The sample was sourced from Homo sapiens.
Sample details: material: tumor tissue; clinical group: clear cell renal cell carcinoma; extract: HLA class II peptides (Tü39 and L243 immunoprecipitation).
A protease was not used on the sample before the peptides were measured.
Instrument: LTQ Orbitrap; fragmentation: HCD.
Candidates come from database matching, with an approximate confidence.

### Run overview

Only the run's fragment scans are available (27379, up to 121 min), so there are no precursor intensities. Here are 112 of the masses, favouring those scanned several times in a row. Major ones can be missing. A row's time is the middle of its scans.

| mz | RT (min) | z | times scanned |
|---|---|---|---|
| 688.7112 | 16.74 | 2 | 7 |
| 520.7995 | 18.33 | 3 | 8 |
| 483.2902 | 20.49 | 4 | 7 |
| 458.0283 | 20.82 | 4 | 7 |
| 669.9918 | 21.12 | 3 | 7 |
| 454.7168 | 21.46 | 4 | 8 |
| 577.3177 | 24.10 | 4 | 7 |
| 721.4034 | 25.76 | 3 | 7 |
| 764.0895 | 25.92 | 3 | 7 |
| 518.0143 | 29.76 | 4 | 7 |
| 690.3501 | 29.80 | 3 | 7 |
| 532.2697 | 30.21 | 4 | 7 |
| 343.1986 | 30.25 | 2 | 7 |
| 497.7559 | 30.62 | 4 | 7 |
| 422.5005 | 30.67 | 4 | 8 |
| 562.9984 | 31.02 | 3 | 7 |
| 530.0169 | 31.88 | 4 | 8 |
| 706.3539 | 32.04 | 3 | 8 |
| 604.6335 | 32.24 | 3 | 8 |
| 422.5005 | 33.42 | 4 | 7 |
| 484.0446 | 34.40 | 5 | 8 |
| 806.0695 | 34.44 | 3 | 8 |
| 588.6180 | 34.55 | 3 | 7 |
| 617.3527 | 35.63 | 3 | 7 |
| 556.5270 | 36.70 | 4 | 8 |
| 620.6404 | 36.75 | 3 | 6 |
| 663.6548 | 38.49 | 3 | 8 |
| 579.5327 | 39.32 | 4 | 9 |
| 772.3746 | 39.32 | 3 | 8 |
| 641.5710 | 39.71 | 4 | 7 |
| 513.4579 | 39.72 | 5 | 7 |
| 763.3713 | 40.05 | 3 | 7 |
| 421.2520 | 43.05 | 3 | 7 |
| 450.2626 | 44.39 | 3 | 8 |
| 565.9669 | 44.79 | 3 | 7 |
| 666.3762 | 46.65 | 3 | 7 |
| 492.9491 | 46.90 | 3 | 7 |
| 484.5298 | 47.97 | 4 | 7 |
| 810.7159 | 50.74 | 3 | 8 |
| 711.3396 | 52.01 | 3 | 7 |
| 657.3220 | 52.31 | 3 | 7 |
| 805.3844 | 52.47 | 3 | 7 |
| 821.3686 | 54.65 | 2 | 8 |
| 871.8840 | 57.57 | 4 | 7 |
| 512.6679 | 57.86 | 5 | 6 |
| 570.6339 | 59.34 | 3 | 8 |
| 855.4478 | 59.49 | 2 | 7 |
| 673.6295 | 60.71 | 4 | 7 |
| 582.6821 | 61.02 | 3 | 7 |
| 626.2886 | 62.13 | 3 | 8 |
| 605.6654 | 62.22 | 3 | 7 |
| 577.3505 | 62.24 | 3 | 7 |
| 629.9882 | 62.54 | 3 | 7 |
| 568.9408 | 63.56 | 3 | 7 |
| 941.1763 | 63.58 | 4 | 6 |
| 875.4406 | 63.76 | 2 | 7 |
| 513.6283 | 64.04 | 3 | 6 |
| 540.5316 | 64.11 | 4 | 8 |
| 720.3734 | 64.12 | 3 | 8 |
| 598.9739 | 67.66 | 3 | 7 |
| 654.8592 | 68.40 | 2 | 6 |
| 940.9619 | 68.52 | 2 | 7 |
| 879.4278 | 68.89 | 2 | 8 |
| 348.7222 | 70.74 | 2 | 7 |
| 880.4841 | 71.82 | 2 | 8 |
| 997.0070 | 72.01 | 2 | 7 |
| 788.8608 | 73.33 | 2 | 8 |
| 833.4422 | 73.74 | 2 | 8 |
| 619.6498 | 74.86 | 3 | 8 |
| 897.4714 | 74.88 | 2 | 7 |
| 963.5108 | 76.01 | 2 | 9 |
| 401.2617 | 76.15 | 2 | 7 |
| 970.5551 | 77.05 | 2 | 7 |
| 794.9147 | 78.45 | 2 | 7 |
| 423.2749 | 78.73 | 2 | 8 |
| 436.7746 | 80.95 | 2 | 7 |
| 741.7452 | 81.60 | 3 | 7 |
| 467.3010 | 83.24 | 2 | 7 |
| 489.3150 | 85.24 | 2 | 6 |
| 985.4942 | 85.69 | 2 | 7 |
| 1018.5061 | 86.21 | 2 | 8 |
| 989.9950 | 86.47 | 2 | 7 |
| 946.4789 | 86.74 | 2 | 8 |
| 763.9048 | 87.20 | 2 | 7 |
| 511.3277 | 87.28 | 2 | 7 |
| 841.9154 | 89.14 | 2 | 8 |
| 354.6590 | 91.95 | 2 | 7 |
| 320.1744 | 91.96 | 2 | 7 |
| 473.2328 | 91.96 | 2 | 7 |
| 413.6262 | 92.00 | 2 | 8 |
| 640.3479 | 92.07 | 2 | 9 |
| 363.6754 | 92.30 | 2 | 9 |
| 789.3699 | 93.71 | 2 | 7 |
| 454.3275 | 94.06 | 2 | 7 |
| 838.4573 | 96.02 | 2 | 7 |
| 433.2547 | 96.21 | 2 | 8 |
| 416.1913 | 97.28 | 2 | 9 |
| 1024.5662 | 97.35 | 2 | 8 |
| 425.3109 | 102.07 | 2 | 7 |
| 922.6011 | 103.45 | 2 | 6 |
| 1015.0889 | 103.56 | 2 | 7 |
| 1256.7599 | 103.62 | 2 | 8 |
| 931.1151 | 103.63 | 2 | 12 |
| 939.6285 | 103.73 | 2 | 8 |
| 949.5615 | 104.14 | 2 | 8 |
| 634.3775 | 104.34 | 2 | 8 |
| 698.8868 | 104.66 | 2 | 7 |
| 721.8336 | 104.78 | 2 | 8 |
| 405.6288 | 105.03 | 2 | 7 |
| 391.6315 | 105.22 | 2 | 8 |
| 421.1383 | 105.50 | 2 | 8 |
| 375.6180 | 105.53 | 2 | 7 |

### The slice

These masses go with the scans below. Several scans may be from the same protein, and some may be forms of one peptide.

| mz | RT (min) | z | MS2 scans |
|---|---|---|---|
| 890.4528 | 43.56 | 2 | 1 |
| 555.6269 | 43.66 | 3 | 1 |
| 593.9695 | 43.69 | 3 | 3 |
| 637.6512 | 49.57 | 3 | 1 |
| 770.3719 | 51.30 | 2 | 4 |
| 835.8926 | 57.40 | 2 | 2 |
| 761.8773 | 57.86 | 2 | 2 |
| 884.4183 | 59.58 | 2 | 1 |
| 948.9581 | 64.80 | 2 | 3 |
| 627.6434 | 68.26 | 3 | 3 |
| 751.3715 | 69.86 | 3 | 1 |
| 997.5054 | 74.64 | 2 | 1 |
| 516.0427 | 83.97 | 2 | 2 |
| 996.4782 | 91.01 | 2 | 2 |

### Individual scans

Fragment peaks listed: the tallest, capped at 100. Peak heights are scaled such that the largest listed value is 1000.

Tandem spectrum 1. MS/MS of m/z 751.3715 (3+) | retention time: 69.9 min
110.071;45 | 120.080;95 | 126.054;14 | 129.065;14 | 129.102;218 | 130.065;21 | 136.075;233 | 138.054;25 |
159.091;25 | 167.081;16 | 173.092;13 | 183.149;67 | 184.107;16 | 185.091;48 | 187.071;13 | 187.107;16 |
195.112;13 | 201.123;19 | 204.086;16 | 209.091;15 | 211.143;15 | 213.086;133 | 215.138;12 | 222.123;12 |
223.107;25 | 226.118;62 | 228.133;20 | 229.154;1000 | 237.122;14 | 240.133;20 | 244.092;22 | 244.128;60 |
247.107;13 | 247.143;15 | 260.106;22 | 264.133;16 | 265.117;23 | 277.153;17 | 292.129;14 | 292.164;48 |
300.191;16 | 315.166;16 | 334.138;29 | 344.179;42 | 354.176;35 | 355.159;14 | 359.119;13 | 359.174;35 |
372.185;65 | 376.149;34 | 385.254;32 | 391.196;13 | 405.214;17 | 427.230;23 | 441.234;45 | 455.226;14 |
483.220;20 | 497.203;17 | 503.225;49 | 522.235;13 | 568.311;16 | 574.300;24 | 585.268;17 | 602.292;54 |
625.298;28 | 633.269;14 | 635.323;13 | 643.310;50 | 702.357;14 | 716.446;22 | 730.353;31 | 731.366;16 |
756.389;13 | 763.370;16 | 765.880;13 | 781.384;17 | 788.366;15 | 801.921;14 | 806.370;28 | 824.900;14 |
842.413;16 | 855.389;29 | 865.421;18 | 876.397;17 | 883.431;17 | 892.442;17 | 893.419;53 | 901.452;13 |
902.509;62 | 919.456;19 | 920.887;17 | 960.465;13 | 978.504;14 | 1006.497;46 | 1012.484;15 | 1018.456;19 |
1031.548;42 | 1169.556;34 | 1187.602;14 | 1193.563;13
Marked peaks: 136.08 = Y immonium, 185.09 = int PD-CO, 211.14 = y2-H2O, 213.09 = int PD, 226.12 = b2-H2O, 228.13 = int VQ, 229.15 = y2, 237.12 = int YT-CO, 244.13 = b2, 247.11 = int YT-H2O, 260.11 = int QM, 264.13 = int QY-CO, 265.12 = int YT, 277.15 = int YI, 292.13 = int QY, 292.16 = int YK, 344.18 = y3, 354.18 = b3-H2O, 355.16 = b3-NH3, 359.17 = int QMV, 372.19 = b3, 376.15 = int YPD, 391.20 = int VQY, 405.21 = int QYI, 441.23 = y4, 455.23 = int YKY, 503.23 = b4, 522.24 = int MVQY, 568.31 = int YIYK, 574.30 = a5, 585.27 = b5-NH3, 602.29 = b5, 702.36 = a6, 730.35 = b6, 781.38 = b12 2+, 824.90 = b13 2+, 865.42 = a7, 876.40 = b7-NH3, 893.42 = b7, 978.50 = a8, 1006.50 = b8, 1169.56 = b9
ID: DKQMVQYIYKYTSYPDPI (almost certain)
From: Tumor necrosis factor ligand superfamily member 10 (TNFSF10, P50591)
Likely co-fragmented peptide: GADDLEGEAFLPLR, charge 2, m/z 751.88; its peaks: 129.07 = b2, 244.09 = b3, 359.12 = b4, 385.25 = y3, 716.45 = y6, 902.51 = y8, 1031.55 = y9

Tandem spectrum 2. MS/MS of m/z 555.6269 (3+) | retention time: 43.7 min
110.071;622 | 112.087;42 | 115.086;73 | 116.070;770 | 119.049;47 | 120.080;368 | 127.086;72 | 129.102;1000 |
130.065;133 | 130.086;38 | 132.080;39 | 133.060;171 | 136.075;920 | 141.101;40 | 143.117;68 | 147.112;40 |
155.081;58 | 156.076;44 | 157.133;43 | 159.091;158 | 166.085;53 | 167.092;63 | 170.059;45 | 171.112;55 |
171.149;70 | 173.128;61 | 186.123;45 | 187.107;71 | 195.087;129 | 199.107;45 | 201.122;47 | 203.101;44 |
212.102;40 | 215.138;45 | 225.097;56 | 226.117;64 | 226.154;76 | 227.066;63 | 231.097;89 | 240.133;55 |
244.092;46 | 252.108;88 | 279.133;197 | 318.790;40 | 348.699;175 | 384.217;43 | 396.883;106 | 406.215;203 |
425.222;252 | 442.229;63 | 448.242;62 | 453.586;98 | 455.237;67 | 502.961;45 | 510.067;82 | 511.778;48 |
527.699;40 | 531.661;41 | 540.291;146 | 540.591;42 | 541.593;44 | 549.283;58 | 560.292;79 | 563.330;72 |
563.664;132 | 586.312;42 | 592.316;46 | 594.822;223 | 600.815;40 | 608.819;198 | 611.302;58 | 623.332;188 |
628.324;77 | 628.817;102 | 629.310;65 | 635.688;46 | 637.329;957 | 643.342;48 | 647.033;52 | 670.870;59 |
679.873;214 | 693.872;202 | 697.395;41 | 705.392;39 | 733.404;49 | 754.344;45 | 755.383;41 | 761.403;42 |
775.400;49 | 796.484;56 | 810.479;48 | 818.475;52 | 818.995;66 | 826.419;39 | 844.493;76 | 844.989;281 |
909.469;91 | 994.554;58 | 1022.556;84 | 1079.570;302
Marked peaks: 110.07 = H immonium, 112.09 = R-NH3 immonium, 116.07 = y1, 127.09 = a2, 136.08 = Y immonium, 143.12 = int LG-CO, 155.08 = b2, 167.09 = int GH-CO, 171.11 = int LG, 195.09 = int GH, 252.11 = int GHG, 279.13 = y2, 448.24 = b4, 455.24 = b8 2+, 511.78 = b9 2+, 540.29 = b10 2+, 608.82 = b11 2+, 611.30 = b5, 628.32 = b12-H2O 2+, 628.82 = b12-NH3 2+, 637.33 = b12 2+, 693.87 = b13 2+, 775.40 = b14 2+, 909.47 = b8, 994.55 = a9, 1022.56 = b9, 1079.57 = b10
ID: GPHRYIANLGHGLYP (almost certain)
From: Uroporphyrinogen decarboxylase (UROD, P06132)

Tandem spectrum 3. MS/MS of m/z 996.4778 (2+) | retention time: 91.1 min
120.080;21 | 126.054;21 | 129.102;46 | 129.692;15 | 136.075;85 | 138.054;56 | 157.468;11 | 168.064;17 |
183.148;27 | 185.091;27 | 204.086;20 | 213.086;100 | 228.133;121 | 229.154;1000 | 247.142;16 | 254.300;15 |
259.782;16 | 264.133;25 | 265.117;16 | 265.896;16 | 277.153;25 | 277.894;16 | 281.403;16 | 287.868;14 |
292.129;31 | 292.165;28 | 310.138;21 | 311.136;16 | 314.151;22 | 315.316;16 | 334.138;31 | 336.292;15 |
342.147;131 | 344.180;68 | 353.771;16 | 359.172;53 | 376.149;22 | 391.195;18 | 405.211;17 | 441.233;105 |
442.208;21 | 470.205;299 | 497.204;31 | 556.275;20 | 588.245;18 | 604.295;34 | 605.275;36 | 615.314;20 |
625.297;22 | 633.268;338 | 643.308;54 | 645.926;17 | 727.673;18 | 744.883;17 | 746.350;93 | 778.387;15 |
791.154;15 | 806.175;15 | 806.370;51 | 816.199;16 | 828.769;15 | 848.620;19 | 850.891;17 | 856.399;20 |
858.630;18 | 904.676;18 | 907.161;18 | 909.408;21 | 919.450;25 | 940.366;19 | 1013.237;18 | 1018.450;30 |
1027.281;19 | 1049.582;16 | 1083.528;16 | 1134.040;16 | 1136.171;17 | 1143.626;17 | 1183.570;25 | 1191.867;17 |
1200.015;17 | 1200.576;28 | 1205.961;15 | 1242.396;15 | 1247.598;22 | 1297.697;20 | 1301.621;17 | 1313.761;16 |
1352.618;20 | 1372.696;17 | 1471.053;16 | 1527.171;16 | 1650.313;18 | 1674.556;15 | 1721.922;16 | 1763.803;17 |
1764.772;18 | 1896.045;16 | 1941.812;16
Against scan 1, the neutral mass is about 260.15 Da lighter. Shared peaks include scan 1's y2, y3 and y4. Shifted by that mass: that scan's b5 to 342.15 (b3 here), b6 to 470.21 (b4 here), b7 to 633.27 (b5 here), b8 to 746.35 (b6 here), b9 to 909.41 (b7 here).
Marked peaks: 136.08 = Y immonium, 185.09 = int PD-CO, 213.09 = int PD, 228.13 = int VQ, 229.15 = y2, 264.13 = int QY-CO, 265.12 = int YT, 277.15 = int YI, 292.13 = int QY, 292.17 = int YK, 310.14 = int PDP, 314.15 = a3, 342.15 = b3, 344.18 = y3, 359.17 = int MVQ, 376.15 = int YPD, 391.20 = int VQY, 405.21 = int QYI, 441.23 = y4, 442.21 = a4, 470.21 = b4, 556.28 = int YKYT, 604.30 = y5, 605.28 = a5, 633.27 = b5, 746.35 = b6, 909.41 = b7, 1083.53 = y9, 1200.58 = b9, 1301.62 = b10, 1763.80 = b14
ID: [Gln->pyro-Glu]-QMVQYIYKYTSYPDPI (almost certain)
From: Tumor necrosis factor ligand superfamily member 10 (TNFSF10, P50591)

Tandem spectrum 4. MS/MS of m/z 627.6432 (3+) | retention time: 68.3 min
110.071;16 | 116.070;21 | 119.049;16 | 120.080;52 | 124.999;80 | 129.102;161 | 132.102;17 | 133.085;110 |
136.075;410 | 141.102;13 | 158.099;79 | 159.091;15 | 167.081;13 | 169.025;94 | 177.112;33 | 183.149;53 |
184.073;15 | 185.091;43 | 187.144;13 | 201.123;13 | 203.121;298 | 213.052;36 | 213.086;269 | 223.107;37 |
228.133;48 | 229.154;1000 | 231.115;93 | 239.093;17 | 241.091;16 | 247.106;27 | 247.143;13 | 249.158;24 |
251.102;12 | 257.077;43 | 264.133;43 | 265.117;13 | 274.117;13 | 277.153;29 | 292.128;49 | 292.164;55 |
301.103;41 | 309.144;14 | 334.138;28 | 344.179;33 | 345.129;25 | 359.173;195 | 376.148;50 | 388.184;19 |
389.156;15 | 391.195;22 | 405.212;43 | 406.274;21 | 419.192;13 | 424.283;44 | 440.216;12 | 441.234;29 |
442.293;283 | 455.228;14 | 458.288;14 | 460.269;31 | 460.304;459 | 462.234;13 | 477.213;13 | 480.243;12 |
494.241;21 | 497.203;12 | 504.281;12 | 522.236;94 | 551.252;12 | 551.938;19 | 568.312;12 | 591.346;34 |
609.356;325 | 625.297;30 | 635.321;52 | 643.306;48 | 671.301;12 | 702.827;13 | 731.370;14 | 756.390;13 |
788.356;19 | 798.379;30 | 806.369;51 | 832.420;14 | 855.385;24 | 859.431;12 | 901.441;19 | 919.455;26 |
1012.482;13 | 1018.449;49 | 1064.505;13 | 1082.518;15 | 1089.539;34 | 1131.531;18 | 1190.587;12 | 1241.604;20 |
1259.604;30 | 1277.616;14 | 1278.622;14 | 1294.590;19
Relative to scan 1, the neutral mass is about 371.18 Da lighter. Shared peaks include that scan's y2, y3 and y4. Shifted by that mass: that scan's b6 to 359.17 (b3 here), b7 to 522.24 (b4 here), b8 to 635.32 (b5 here), b9 to 798.38 (b6 here).
Marked peaks: 132.10 = y1, 136.08 = Y immonium, 203.12 = a2, 229.15 = y2, 231.12 = b2, 344.18 = y3, 359.17 = b3, 376.15 = int YPD, 391.20 = int VQY, 405.21 = int QYI, 440.22 = int YIY, 441.23 = y4, 455.23 = b7-NH3 2+, 480.24 = int KYTS, 494.24 = a4, 504.28 = int VQYI, 522.24 = b4, 568.31 = int YIYK, 635.32 = b5, 798.38 = b6, 1089.54 = b8, 1190.59 = b9, 1259.60 = b10-H2O, 1277.62 = b10, 1278.62 = b10 M+1
ID: MVQYIYKYTSYPDPI (almost certain)
From: Tumor necrosis factor ligand superfamily member 10 (TNFSF10, P50591)

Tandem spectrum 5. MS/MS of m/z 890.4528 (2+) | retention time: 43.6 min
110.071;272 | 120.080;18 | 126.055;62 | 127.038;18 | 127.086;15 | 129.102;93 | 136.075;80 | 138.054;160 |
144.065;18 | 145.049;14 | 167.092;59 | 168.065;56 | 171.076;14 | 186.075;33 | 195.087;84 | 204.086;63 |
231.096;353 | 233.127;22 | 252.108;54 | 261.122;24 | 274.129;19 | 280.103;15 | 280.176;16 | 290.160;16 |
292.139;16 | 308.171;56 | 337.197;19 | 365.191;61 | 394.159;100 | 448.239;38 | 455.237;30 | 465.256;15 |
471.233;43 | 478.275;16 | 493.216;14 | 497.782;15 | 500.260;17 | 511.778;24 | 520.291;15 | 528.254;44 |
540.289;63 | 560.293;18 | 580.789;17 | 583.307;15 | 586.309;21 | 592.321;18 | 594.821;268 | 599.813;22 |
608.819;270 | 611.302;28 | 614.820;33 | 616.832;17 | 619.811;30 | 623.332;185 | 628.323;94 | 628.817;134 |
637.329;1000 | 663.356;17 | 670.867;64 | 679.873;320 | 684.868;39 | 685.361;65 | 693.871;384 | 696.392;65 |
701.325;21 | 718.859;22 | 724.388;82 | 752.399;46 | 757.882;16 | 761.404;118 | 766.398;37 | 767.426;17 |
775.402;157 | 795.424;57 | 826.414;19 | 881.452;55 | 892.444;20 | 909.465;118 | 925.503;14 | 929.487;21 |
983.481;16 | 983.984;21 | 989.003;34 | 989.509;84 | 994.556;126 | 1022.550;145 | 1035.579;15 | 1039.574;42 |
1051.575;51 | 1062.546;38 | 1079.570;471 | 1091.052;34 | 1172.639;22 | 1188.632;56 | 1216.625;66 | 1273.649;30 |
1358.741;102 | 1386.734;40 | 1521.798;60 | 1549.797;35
Against scan 2, the neutral mass is about 115.03 Da heavier. The peaks in common include that scan's b9, b9 2+, b10, b10 2+, b11 2+, b12 2+, b13 2+ and b14 2+. Shifted by that mass: that scan's y1 to 231.10 (y2 here), y2 to 394.16 (y3 here).
Marked peaks: 110.07 = H immonium, 127.09 = a2, 136.08 = Y immonium, 167.09 = int GH-CO, 195.09 = int GH, 231.10 = y2, 233.13 = int YP-CO, 252.11 = int GHG, 261.12 = int YP, 274.13 = b3-H2O, 292.14 = b3, 308.17 = int LGH, 365.19 = int LGHG, 394.16 = y3, 448.24 = b4, 455.24 = b8 2+, 471.23 = int HGLY, 511.78 = b9 2+, 540.29 = b10 2+, 583.31 = a5, 599.81 = b11-H2O 2+, 608.82 = b11 2+, 611.30 = b5, 628.32 = b12-H2O 2+, 628.82 = b12-NH3 2+, 637.33 = b12 2+, 684.87 = b13-H2O 2+, 685.36 = b13-NH3 2+, 693.87 = b13 2+, 696.39 = a6, 701.33 = y6, 724.39 = b6, 766.40 = b14-H2O 2+, 767.43 = a7, 775.40 = b14 2+, 795.42 = b7, 892.44 = b8-NH3, 909.47 = b8, 994.56 = a9, 1022.55 = b9, 1051.58 = a10, 1062.55 = b10-NH3, 1079.57 = b10, 1188.63 = a11, 1216.63 = b11, 1273.65 = b12, 1358.74 = a13, 1386.73 = b13, 1521.80 = a14, 1549.80 = b14
ID: GPHRYIANLGHGLYPD (almost certain)
From: Uroporphyrinogen decarboxylase (UROD, P06132)

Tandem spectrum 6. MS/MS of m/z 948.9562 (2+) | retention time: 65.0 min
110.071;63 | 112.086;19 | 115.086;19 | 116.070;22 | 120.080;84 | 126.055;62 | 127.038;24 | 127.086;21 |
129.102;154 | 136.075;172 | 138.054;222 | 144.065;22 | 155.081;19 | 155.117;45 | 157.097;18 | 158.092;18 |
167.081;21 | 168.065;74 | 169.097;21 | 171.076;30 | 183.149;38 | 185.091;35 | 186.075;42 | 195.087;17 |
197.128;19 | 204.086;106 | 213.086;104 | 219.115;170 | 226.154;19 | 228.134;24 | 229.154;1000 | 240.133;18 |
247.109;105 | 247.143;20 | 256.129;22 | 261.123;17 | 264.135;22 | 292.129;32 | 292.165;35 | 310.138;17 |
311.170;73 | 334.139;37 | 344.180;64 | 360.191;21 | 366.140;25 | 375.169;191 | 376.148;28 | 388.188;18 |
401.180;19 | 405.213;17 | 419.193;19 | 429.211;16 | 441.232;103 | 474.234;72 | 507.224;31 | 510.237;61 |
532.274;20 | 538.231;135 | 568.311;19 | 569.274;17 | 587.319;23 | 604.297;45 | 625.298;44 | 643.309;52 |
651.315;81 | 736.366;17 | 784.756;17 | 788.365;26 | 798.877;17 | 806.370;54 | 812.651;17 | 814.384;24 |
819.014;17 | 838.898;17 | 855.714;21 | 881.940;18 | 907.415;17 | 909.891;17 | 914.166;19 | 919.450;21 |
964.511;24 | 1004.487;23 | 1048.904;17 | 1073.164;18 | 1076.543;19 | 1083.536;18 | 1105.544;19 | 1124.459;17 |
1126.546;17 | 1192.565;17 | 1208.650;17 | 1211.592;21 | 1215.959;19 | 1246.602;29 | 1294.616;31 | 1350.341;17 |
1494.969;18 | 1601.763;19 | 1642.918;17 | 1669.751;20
Compared with scan 4, the neutral mass is about 15.99 Da heavier. Recurring here: that scan's y2, y3 and y4. Moved by the same mass: scan 4's b2 to 247.11, b3 to 375.17, b4 to 538.23, b5 to 651.32, b6 to 814.38.
Marked peaks: 136.08 = Y immonium, 185.09 = int PD-CO, 213.09 = int PD, 219.12 = a2, 228.13 = int VQ, 229.15 = y2, 247.11 = b2, 261.12 = int YP, 264.14 = int QY-CO, 292.13 = int QY, 292.17 = int YK, 310.14 = int PDP, 311.17 = b3-CH4SO, 344.18 = y3, 375.17 = b3, 376.15 = int YPD, 405.21 = int QYI, 441.23 = y4, 474.23 = b4-CH4SO, 510.24 = a4, 538.23 = b4, 568.31 = int YIYK, 587.32 = b5-CH4SO, 604.30 = y5, 651.32 = b5, 814.38 = b6, 1083.54 = y9, 1105.54 = b8, 1246.60 = y10
ID: M[Oxidation]VQYIYKYTSYPDPI (almost certain)
From: Tumor necrosis factor ligand superfamily member 10 (TNFSF10, P50591)

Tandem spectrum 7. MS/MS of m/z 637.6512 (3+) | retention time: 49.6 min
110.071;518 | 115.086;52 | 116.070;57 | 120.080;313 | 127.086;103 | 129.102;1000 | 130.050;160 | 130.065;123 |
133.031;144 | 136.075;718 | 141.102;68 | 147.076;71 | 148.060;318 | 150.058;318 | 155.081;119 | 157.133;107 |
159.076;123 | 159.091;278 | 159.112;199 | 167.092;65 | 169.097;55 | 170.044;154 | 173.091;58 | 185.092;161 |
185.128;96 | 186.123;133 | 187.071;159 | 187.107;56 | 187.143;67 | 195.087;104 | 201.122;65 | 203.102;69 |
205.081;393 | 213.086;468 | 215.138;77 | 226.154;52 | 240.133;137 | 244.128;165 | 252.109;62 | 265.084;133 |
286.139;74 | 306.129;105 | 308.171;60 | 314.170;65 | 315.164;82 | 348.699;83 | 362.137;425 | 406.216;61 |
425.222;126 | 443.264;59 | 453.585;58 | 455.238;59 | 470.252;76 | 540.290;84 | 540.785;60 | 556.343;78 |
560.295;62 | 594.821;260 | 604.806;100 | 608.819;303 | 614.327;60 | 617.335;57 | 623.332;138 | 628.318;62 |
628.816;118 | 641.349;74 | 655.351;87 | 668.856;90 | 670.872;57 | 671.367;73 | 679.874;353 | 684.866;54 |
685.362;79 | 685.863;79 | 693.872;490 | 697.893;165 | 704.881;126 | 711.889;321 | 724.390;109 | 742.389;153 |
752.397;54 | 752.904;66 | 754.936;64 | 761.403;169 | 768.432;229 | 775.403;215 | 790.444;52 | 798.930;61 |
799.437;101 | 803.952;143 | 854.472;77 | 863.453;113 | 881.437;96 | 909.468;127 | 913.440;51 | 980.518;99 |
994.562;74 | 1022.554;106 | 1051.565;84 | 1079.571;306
Against scan 5, this peptide measures about 131.04 Da heavier. Shared peaks include that scan's b8, b8 2+, b9, b10, b10 2+, b11 2+, b13 2+ and b14 2+. Moved by the same mass: scan 5's y2 to 362.14 (y3 here).
Marked peaks: 110.07 = H immonium, 127.09 = a2, 136.08 = Y immonium, 150.06 = y1, 155.08 = b2, 252.11 = int GHG, 265.08 = y2, 308.17 = int LGH, 362.14 = y3, 455.24 = b8 2+, 540.29 = b10 2+, 608.82 = b11 2+, 628.32 = b12-H2O 2+, 628.82 = b12-NH3 2+, 684.87 = b13-H2O 2+, 685.36 = b13-NH3 2+, 685.86 = b13-NH3 2+ M+1, 693.87 = b13 2+, 724.39 = b6, 775.40 = b14 2+, 881.44 = b16 2+, 909.47 = b8, 994.56 = a9, 1022.55 = b9, 1079.57 = b10
ID: GPHRYIANLGHGLYPDM (almost certain)
From: Uroporphyrinogen decarboxylase (UROD, P06132)

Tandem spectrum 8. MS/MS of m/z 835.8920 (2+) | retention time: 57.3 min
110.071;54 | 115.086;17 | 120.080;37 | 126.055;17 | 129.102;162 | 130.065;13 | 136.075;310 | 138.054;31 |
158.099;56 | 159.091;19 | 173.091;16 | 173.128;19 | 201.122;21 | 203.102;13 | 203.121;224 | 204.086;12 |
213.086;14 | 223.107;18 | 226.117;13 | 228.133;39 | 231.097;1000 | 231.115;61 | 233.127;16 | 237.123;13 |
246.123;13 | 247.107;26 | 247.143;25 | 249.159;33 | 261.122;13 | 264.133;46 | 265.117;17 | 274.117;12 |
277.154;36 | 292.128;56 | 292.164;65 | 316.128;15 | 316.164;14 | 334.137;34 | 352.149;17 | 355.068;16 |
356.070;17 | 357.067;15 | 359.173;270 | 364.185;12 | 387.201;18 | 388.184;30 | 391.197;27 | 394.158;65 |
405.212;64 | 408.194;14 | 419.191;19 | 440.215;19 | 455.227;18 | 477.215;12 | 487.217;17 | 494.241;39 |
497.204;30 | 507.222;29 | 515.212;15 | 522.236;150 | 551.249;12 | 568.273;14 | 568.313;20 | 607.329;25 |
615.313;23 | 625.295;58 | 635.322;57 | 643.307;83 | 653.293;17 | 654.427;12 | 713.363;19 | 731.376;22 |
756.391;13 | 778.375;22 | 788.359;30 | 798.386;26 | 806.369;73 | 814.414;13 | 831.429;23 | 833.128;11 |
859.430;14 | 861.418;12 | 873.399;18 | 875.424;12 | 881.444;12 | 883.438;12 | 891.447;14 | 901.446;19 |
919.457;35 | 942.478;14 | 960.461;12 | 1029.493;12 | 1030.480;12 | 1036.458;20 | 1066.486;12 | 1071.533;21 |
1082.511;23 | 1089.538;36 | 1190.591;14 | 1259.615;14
Relative to scan 4, this peptide measures about 210.14 Da lighter. Recurring here: that scan's b2, b3, b4, b5, b6, b8 and b9. Shifted by that mass: that scan's y4 to 231.10 (y2 here).
Marked peaks: 136.08 = Y immonium, 203.12 = a2, 213.09 = y2-H2O, 228.13 = int VQ, 231.10 = y2, 231.12 = b2, 233.13 = int YP-CO, 237.12 = int YT-CO, 247.11 = int YT-H2O, 249.16 = int YI-CO, 261.12 = int YP, 264.13 = int QY-CO, 265.12 = int YT, 277.15 = int YI, 292.13 = int QY, 292.16 = int YK, 334.14 = int YTS-H2O, 352.15 = int YTS, 359.17 = b3, 391.20 = int VQY, 394.16 = y3, 405.21 = int QYI, 440.22 = int YIY, 455.23 = b7-NH3 2+, 494.24 = a4, 515.21 = int YTSY, 522.24 = b4, 568.27 = int QYIY, 568.31 = int YIYK, 607.33 = a5, 635.32 = b5, 798.39 = b6, 873.40 = y7, 1036.46 = y8, 1071.53 = b8-H2O, 1089.54 = b8, 1190.59 = b9, 1259.62 = b10-H2O
ID: MVQYIYKYTSYPD (almost certain)
From: Tumor necrosis factor ligand superfamily member 10 (TNFSF10, P50591)

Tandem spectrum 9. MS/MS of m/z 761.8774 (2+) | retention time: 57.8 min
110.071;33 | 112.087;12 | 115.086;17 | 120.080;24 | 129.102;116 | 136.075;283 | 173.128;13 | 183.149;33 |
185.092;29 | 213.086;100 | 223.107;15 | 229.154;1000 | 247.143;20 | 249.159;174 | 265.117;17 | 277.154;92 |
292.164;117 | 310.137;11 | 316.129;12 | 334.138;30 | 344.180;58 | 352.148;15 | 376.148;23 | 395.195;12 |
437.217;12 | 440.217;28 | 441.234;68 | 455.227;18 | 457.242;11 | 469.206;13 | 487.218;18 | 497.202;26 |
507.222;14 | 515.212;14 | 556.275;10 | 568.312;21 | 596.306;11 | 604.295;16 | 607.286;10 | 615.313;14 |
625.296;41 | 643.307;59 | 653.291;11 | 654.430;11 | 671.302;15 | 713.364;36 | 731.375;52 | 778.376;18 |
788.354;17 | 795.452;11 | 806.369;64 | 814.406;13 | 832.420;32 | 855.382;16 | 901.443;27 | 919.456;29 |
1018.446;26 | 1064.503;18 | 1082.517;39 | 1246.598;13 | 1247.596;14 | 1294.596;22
Compared with scan 4, this peptide measures about 358.17 Da lighter. The peaks in common include scan 4's y2, y3 and y4. Shifted by that mass: that scan's b5 to 277.15 (b2 here), b6 to 440.22 (b3 here), b8 to 731.38 (b5 here), b9 to 832.42 (b6 here), b10 to 919.46 (b7 here).
Marked peaks: 136.08 = Y immonium, 185.09 = int PD-CO, 213.09 = int PD, 229.15 = y2, 249.16 = a2, 265.12 = int YT, 277.15 = b2, 292.16 = int YK, 310.14 = int PDP, 334.14 = int YTS-H2O, 344.18 = y3, 352.15 = int YTS, 376.15 = int YPD, 440.22 = b3, 441.23 = y4, 455.23 = int YKY, 515.21 = int YTSY, 556.28 = int YKYT, 568.31 = b4, 604.30 = y5, 713.36 = b5-H2O, 731.38 = b5, 814.41 = b6-H2O, 832.42 = b6, 901.44 = b7-H2O, 919.46 = b7, 1064.50 = b8-H2O, 1082.52 = b8, 1246.60 = y10, 1247.60 = y10 M+1, 1294.60 = b10
ID: YIYKYTSYPDPI (almost certain)
From: Tumor necrosis factor ligand superfamily member 10 (TNFSF10, P50591)

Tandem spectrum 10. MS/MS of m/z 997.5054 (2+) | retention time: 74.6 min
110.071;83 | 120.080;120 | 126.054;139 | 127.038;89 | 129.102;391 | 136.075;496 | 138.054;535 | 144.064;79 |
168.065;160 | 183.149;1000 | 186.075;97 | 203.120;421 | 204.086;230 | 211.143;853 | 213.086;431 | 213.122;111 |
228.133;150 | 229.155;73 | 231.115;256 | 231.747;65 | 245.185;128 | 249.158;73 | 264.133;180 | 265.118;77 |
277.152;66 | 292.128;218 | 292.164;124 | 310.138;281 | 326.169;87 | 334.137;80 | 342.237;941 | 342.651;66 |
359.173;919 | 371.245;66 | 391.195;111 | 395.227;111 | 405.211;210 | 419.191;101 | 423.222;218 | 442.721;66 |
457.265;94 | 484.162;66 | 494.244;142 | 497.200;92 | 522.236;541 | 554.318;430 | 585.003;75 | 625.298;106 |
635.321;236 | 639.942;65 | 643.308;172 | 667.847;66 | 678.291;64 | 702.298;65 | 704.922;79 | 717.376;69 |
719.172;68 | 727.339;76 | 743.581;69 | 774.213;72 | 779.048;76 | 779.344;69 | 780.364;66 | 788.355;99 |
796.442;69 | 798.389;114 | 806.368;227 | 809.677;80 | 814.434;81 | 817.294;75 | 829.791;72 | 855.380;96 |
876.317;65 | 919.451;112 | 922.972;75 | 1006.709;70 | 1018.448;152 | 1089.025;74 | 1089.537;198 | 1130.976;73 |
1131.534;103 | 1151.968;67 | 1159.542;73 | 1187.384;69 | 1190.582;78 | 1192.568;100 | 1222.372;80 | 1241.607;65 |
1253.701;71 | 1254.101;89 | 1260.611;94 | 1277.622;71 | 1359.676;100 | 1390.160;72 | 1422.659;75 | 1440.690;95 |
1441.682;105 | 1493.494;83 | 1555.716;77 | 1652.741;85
Relative to scan 4, the neutral mass is about 113.09 Da heavier. Shared peaks include scan 4's b2, b3, b4, b5, b6, b8, b9 and b10. Moved by the same mass: that scan's y1 to 245.19 (y2 here), y2 to 342.24 (y3 here), y3 to 457.27 (y4 here), y4 to 554.32 (y5 here).
Marked peaks: 136.08 = Y immonium, 203.12 = a2, 231.12 = b2, 245.19 = y2, 310.14 = int PDP, 326.17 = int DPI, 342.24 = y3, 359.17 = b3, 391.20 = int VQY, 405.21 = int QYI, 423.22 = int PDPI, 457.27 = y4, 494.24 = a4, 522.24 = b4, 554.32 = y5, 635.32 = b5, 717.38 = y6, 780.36 = b6-H2O, 798.39 = b6, 922.97 = y15-H2O 2+, 1089.54 = b8, 1190.58 = b9, 1260.61 = b10-NH3, 1277.62 = b10, 1359.68 = y11, 1422.66 = b11-H2O, 1440.69 = b11, 1441.68 = b11 M+1, 1652.74 = b13
ID: MVQYIYKYTSYPDPIL (almost certain)
From: Tumor necrosis factor ligand superfamily member 10 (TNFSF10, P50591)

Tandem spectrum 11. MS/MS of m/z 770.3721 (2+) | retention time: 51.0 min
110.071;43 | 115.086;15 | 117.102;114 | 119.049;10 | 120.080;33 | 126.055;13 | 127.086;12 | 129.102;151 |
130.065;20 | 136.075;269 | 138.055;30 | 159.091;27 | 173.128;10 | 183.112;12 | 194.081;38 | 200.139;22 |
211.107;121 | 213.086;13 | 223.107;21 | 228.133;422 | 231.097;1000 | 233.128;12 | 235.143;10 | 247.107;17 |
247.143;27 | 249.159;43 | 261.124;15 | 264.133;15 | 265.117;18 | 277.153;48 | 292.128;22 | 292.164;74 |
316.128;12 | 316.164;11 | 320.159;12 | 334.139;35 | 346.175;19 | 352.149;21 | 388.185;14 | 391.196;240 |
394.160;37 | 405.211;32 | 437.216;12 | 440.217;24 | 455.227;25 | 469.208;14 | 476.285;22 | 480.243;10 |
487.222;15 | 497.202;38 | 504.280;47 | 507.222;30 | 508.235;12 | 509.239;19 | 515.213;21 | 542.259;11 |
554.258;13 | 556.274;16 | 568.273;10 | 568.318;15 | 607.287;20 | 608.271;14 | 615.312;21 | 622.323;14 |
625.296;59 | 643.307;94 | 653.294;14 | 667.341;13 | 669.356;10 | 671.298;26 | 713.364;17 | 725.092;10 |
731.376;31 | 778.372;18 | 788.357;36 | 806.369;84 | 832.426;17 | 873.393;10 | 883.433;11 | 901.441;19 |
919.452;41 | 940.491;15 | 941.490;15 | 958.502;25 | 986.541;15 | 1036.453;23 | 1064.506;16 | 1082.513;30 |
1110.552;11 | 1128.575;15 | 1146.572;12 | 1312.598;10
Relative to scan 8, this peptide measures about 131.04 Da lighter. Recurring here: scan 8's y2, y3, y7 and y8. Moved by the same mass: that scan's b3 to 228.13 (b2 here), b4 to 391.20 (b3 here), b5 to 504.28 (b4 here), b6 to 667.34 (b5 here), b8 to 958.50 (b7 here).
Marked peaks: 136.08 = Y immonium, 200.14 = a2, 211.11 = b2-NH3, 213.09 = y2-H2O, 228.13 = b2, 231.10 = y2, 233.13 = int YP-CO, 247.11 = int YT-H2O, 249.16 = int YI-CO, 261.12 = int YP, 264.13 = int QY-CO, 265.12 = int YT, 277.15 = int YI, 292.13 = int QY, 292.16 = int YK, 334.14 = int YTS-H2O, 352.15 = int YTS, 391.20 = b3, 394.16 = y3, 405.21 = int QYI, 440.22 = int YIY, 455.23 = int YKY, 476.29 = a4, 480.24 = int KYTS, 504.28 = b4, 515.21 = int YTSY, 556.27 = int YKYT, 568.27 = int QYIY, 667.34 = b5, 873.39 = y7, 940.49 = b7-H2O, 941.49 = b7-H2O M+1, 958.50 = b7, 1036.45 = y8, 1128.58 = b9-H2O, 1146.57 = b9, 1312.60 = y10
ID: VQYIYKYTSYPD (almost certain)
From: Tumor necrosis factor ligand superfamily member 10 (TNFSF10, P50591)

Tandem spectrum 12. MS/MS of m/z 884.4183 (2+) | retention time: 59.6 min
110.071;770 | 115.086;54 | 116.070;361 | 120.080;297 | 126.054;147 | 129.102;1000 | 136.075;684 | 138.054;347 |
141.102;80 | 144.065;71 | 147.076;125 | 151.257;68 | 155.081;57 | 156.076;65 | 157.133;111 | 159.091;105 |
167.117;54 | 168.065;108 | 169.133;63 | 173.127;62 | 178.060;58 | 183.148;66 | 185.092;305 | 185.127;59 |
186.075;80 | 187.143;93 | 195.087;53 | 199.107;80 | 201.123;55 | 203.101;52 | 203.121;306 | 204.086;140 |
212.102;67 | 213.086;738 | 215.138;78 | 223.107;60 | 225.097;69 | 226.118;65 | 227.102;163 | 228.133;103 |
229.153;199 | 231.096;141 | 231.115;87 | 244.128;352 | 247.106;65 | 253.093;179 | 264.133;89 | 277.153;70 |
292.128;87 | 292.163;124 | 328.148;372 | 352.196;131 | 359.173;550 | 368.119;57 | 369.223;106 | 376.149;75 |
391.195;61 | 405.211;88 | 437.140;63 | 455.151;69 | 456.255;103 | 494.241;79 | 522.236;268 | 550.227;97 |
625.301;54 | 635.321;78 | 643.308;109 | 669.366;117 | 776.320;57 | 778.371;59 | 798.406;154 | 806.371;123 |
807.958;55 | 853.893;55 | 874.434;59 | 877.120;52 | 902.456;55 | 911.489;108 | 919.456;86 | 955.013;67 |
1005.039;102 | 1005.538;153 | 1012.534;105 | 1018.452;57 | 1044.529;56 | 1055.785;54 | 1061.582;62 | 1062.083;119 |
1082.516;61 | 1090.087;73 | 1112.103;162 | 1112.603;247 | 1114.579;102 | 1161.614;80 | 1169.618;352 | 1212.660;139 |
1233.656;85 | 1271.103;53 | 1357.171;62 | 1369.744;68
Relative to scan 8, this peptide measures about 97.05 Da heavier. The peaks in common include that scan's b2, b3, b4 and b5. Shifted by that mass: scan 8's y2 to 328.15 (y3 here).
Marked peaks: 116.07 = y1, 136.08 = Y immonium, 203.12 = a2, 213.09 = y2-H2O, 231.10 = y2, 231.12 = b2, 328.15 = y3, 359.17 = b3, 376.15 = int YPD, 391.20 = int VQY, 405.21 = int QYI, 494.24 = a4, 522.24 = b4, 635.32 = b5
ID: MVQYIYKYTSYPDP (almost certain)
From: Tumor necrosis factor ligand superfamily member 10 (TNFSF10, P50591)

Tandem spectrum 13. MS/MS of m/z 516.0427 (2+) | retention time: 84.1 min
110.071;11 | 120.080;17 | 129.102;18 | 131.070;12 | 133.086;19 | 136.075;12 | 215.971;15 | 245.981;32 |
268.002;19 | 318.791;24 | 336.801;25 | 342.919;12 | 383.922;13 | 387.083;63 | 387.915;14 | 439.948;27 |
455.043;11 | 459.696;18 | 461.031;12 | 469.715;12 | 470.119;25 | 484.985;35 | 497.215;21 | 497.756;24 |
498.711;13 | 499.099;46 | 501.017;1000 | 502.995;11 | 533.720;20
Marked peaks: no ion series assigned
ID: none found

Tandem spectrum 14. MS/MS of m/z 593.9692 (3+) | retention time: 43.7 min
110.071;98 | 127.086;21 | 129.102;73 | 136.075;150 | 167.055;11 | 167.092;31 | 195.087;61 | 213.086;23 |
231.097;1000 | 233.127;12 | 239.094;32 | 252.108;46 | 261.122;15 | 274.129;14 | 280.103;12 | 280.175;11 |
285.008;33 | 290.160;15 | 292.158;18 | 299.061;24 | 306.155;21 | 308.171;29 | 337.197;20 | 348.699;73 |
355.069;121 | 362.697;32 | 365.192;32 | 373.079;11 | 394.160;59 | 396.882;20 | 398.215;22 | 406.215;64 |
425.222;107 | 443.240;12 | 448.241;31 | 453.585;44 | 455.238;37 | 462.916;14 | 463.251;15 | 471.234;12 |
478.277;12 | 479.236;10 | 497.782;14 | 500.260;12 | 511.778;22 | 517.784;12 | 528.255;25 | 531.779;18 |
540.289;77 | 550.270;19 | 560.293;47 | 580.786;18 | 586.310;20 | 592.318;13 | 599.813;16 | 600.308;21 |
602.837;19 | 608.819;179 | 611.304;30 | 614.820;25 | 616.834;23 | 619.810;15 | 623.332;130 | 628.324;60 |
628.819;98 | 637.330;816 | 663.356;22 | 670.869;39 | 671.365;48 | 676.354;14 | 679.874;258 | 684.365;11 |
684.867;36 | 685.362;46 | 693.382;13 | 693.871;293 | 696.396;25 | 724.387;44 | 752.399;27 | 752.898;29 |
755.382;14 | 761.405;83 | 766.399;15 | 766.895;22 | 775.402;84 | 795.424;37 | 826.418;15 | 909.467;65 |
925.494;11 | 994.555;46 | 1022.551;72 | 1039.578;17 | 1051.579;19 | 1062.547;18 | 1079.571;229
Same neutral mass as scan 5, in a different charge state and at about the same time. Shared peaks include that scan's b10, b10 2+, b11 2+, b12 2+, b13 2+, b14 2+, y2 and y3.
Marked peaks: 110.07 = H immonium, 127.09 = a2, 136.08 = Y immonium, 167.09 = int GH-CO, 195.09 = int GH, 213.09 = y2-H2O, 231.10 = y2, 233.13 = int YP-CO, 252.11 = int GHG, 261.12 = int YP, 274.13 = b3-H2O, 306.16 = b5 2+, 308.17 = int LGH, 362.70 = b6 2+, 365.19 = int LGHG, 394.16 = y3, 398.22 = b7 2+, 448.24 = b4, 455.24 = b8 2+, 471.23 = int HGLY, 511.78 = b9 2+, 531.78 = b10-NH3 2+, 540.29 = b10 2+, 599.81 = b11-H2O 2+, 600.31 = b11-NH3 2+, 608.82 = b11 2+, 611.30 = b5, 628.32 = b12-H2O 2+, 628.82 = b12-NH3 2+, 637.33 = b12 2+, 684.87 = b13-H2O 2+, 685.36 = b13-NH3 2+, 693.87 = b13 2+, 696.40 = a6, 724.39 = b6, 766.40 = b14-H2O 2+, 766.90 = b14-NH3 2+, 775.40 = b14 2+, 795.42 = b7, 909.47 = b8, 994.56 = a9, 1022.55 = b9, 1051.58 = a10, 1062.55 = b10-NH3, 1079.57 = b10
ID: GPHRYIANLGHGLYPD (almost certain)
From: Uroporphyrinogen decarboxylase (UROD, P06132)

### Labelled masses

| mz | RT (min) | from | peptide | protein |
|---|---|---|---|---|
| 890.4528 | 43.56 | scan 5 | GPHRYIANLGHGLYPD | UROD |
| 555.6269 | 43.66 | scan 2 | GPHRYIANLGHGLYP | UROD |
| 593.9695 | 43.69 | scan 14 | GPHRYIANLGHGLYPD | UROD |
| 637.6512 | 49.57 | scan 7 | GPHRYIANLGHGLYPDM | UROD |
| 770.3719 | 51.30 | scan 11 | VQYIYKYTSYPD | TNFSF10 |
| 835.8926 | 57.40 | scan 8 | MVQYIYKYTSYPD | TNFSF10 |
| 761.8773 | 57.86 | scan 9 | YIYKYTSYPDPI | TNFSF10 |
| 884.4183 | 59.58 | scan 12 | MVQYIYKYTSYPDP | TNFSF10 |
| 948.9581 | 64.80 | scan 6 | M[Oxidation]VQYIYKYTSYPDPI | TNFSF10 |
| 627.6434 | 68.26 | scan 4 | MVQYIYKYTSYPDPI | TNFSF10 |
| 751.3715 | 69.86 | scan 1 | DKQMVQYIYKYTSYPDPI | TNFSF10 |
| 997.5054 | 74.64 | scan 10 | MVQYIYKYTSYPDPIL | TNFSF10 |
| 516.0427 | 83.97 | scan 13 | unlabelled | - |
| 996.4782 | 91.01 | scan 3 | [Gln->pyro-Glu]-QMVQYIYKYTSYPDPI | TNFSF10 |

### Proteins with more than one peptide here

- Scans 1, 3, 4, 6, 8, 9, 10, 11 and 12: 8 peptides of Tumor necrosis factor ligand superfamily member 10 (TNFSF10, P50591). These scans cover residues 203-221 of its 281 residues.
- Scans 2, 5, 7 and 14: 3 peptides of Uroporphyrinogen decarboxylase (UROD, P06132). These scans cover residues 329-345 of its 367 residues.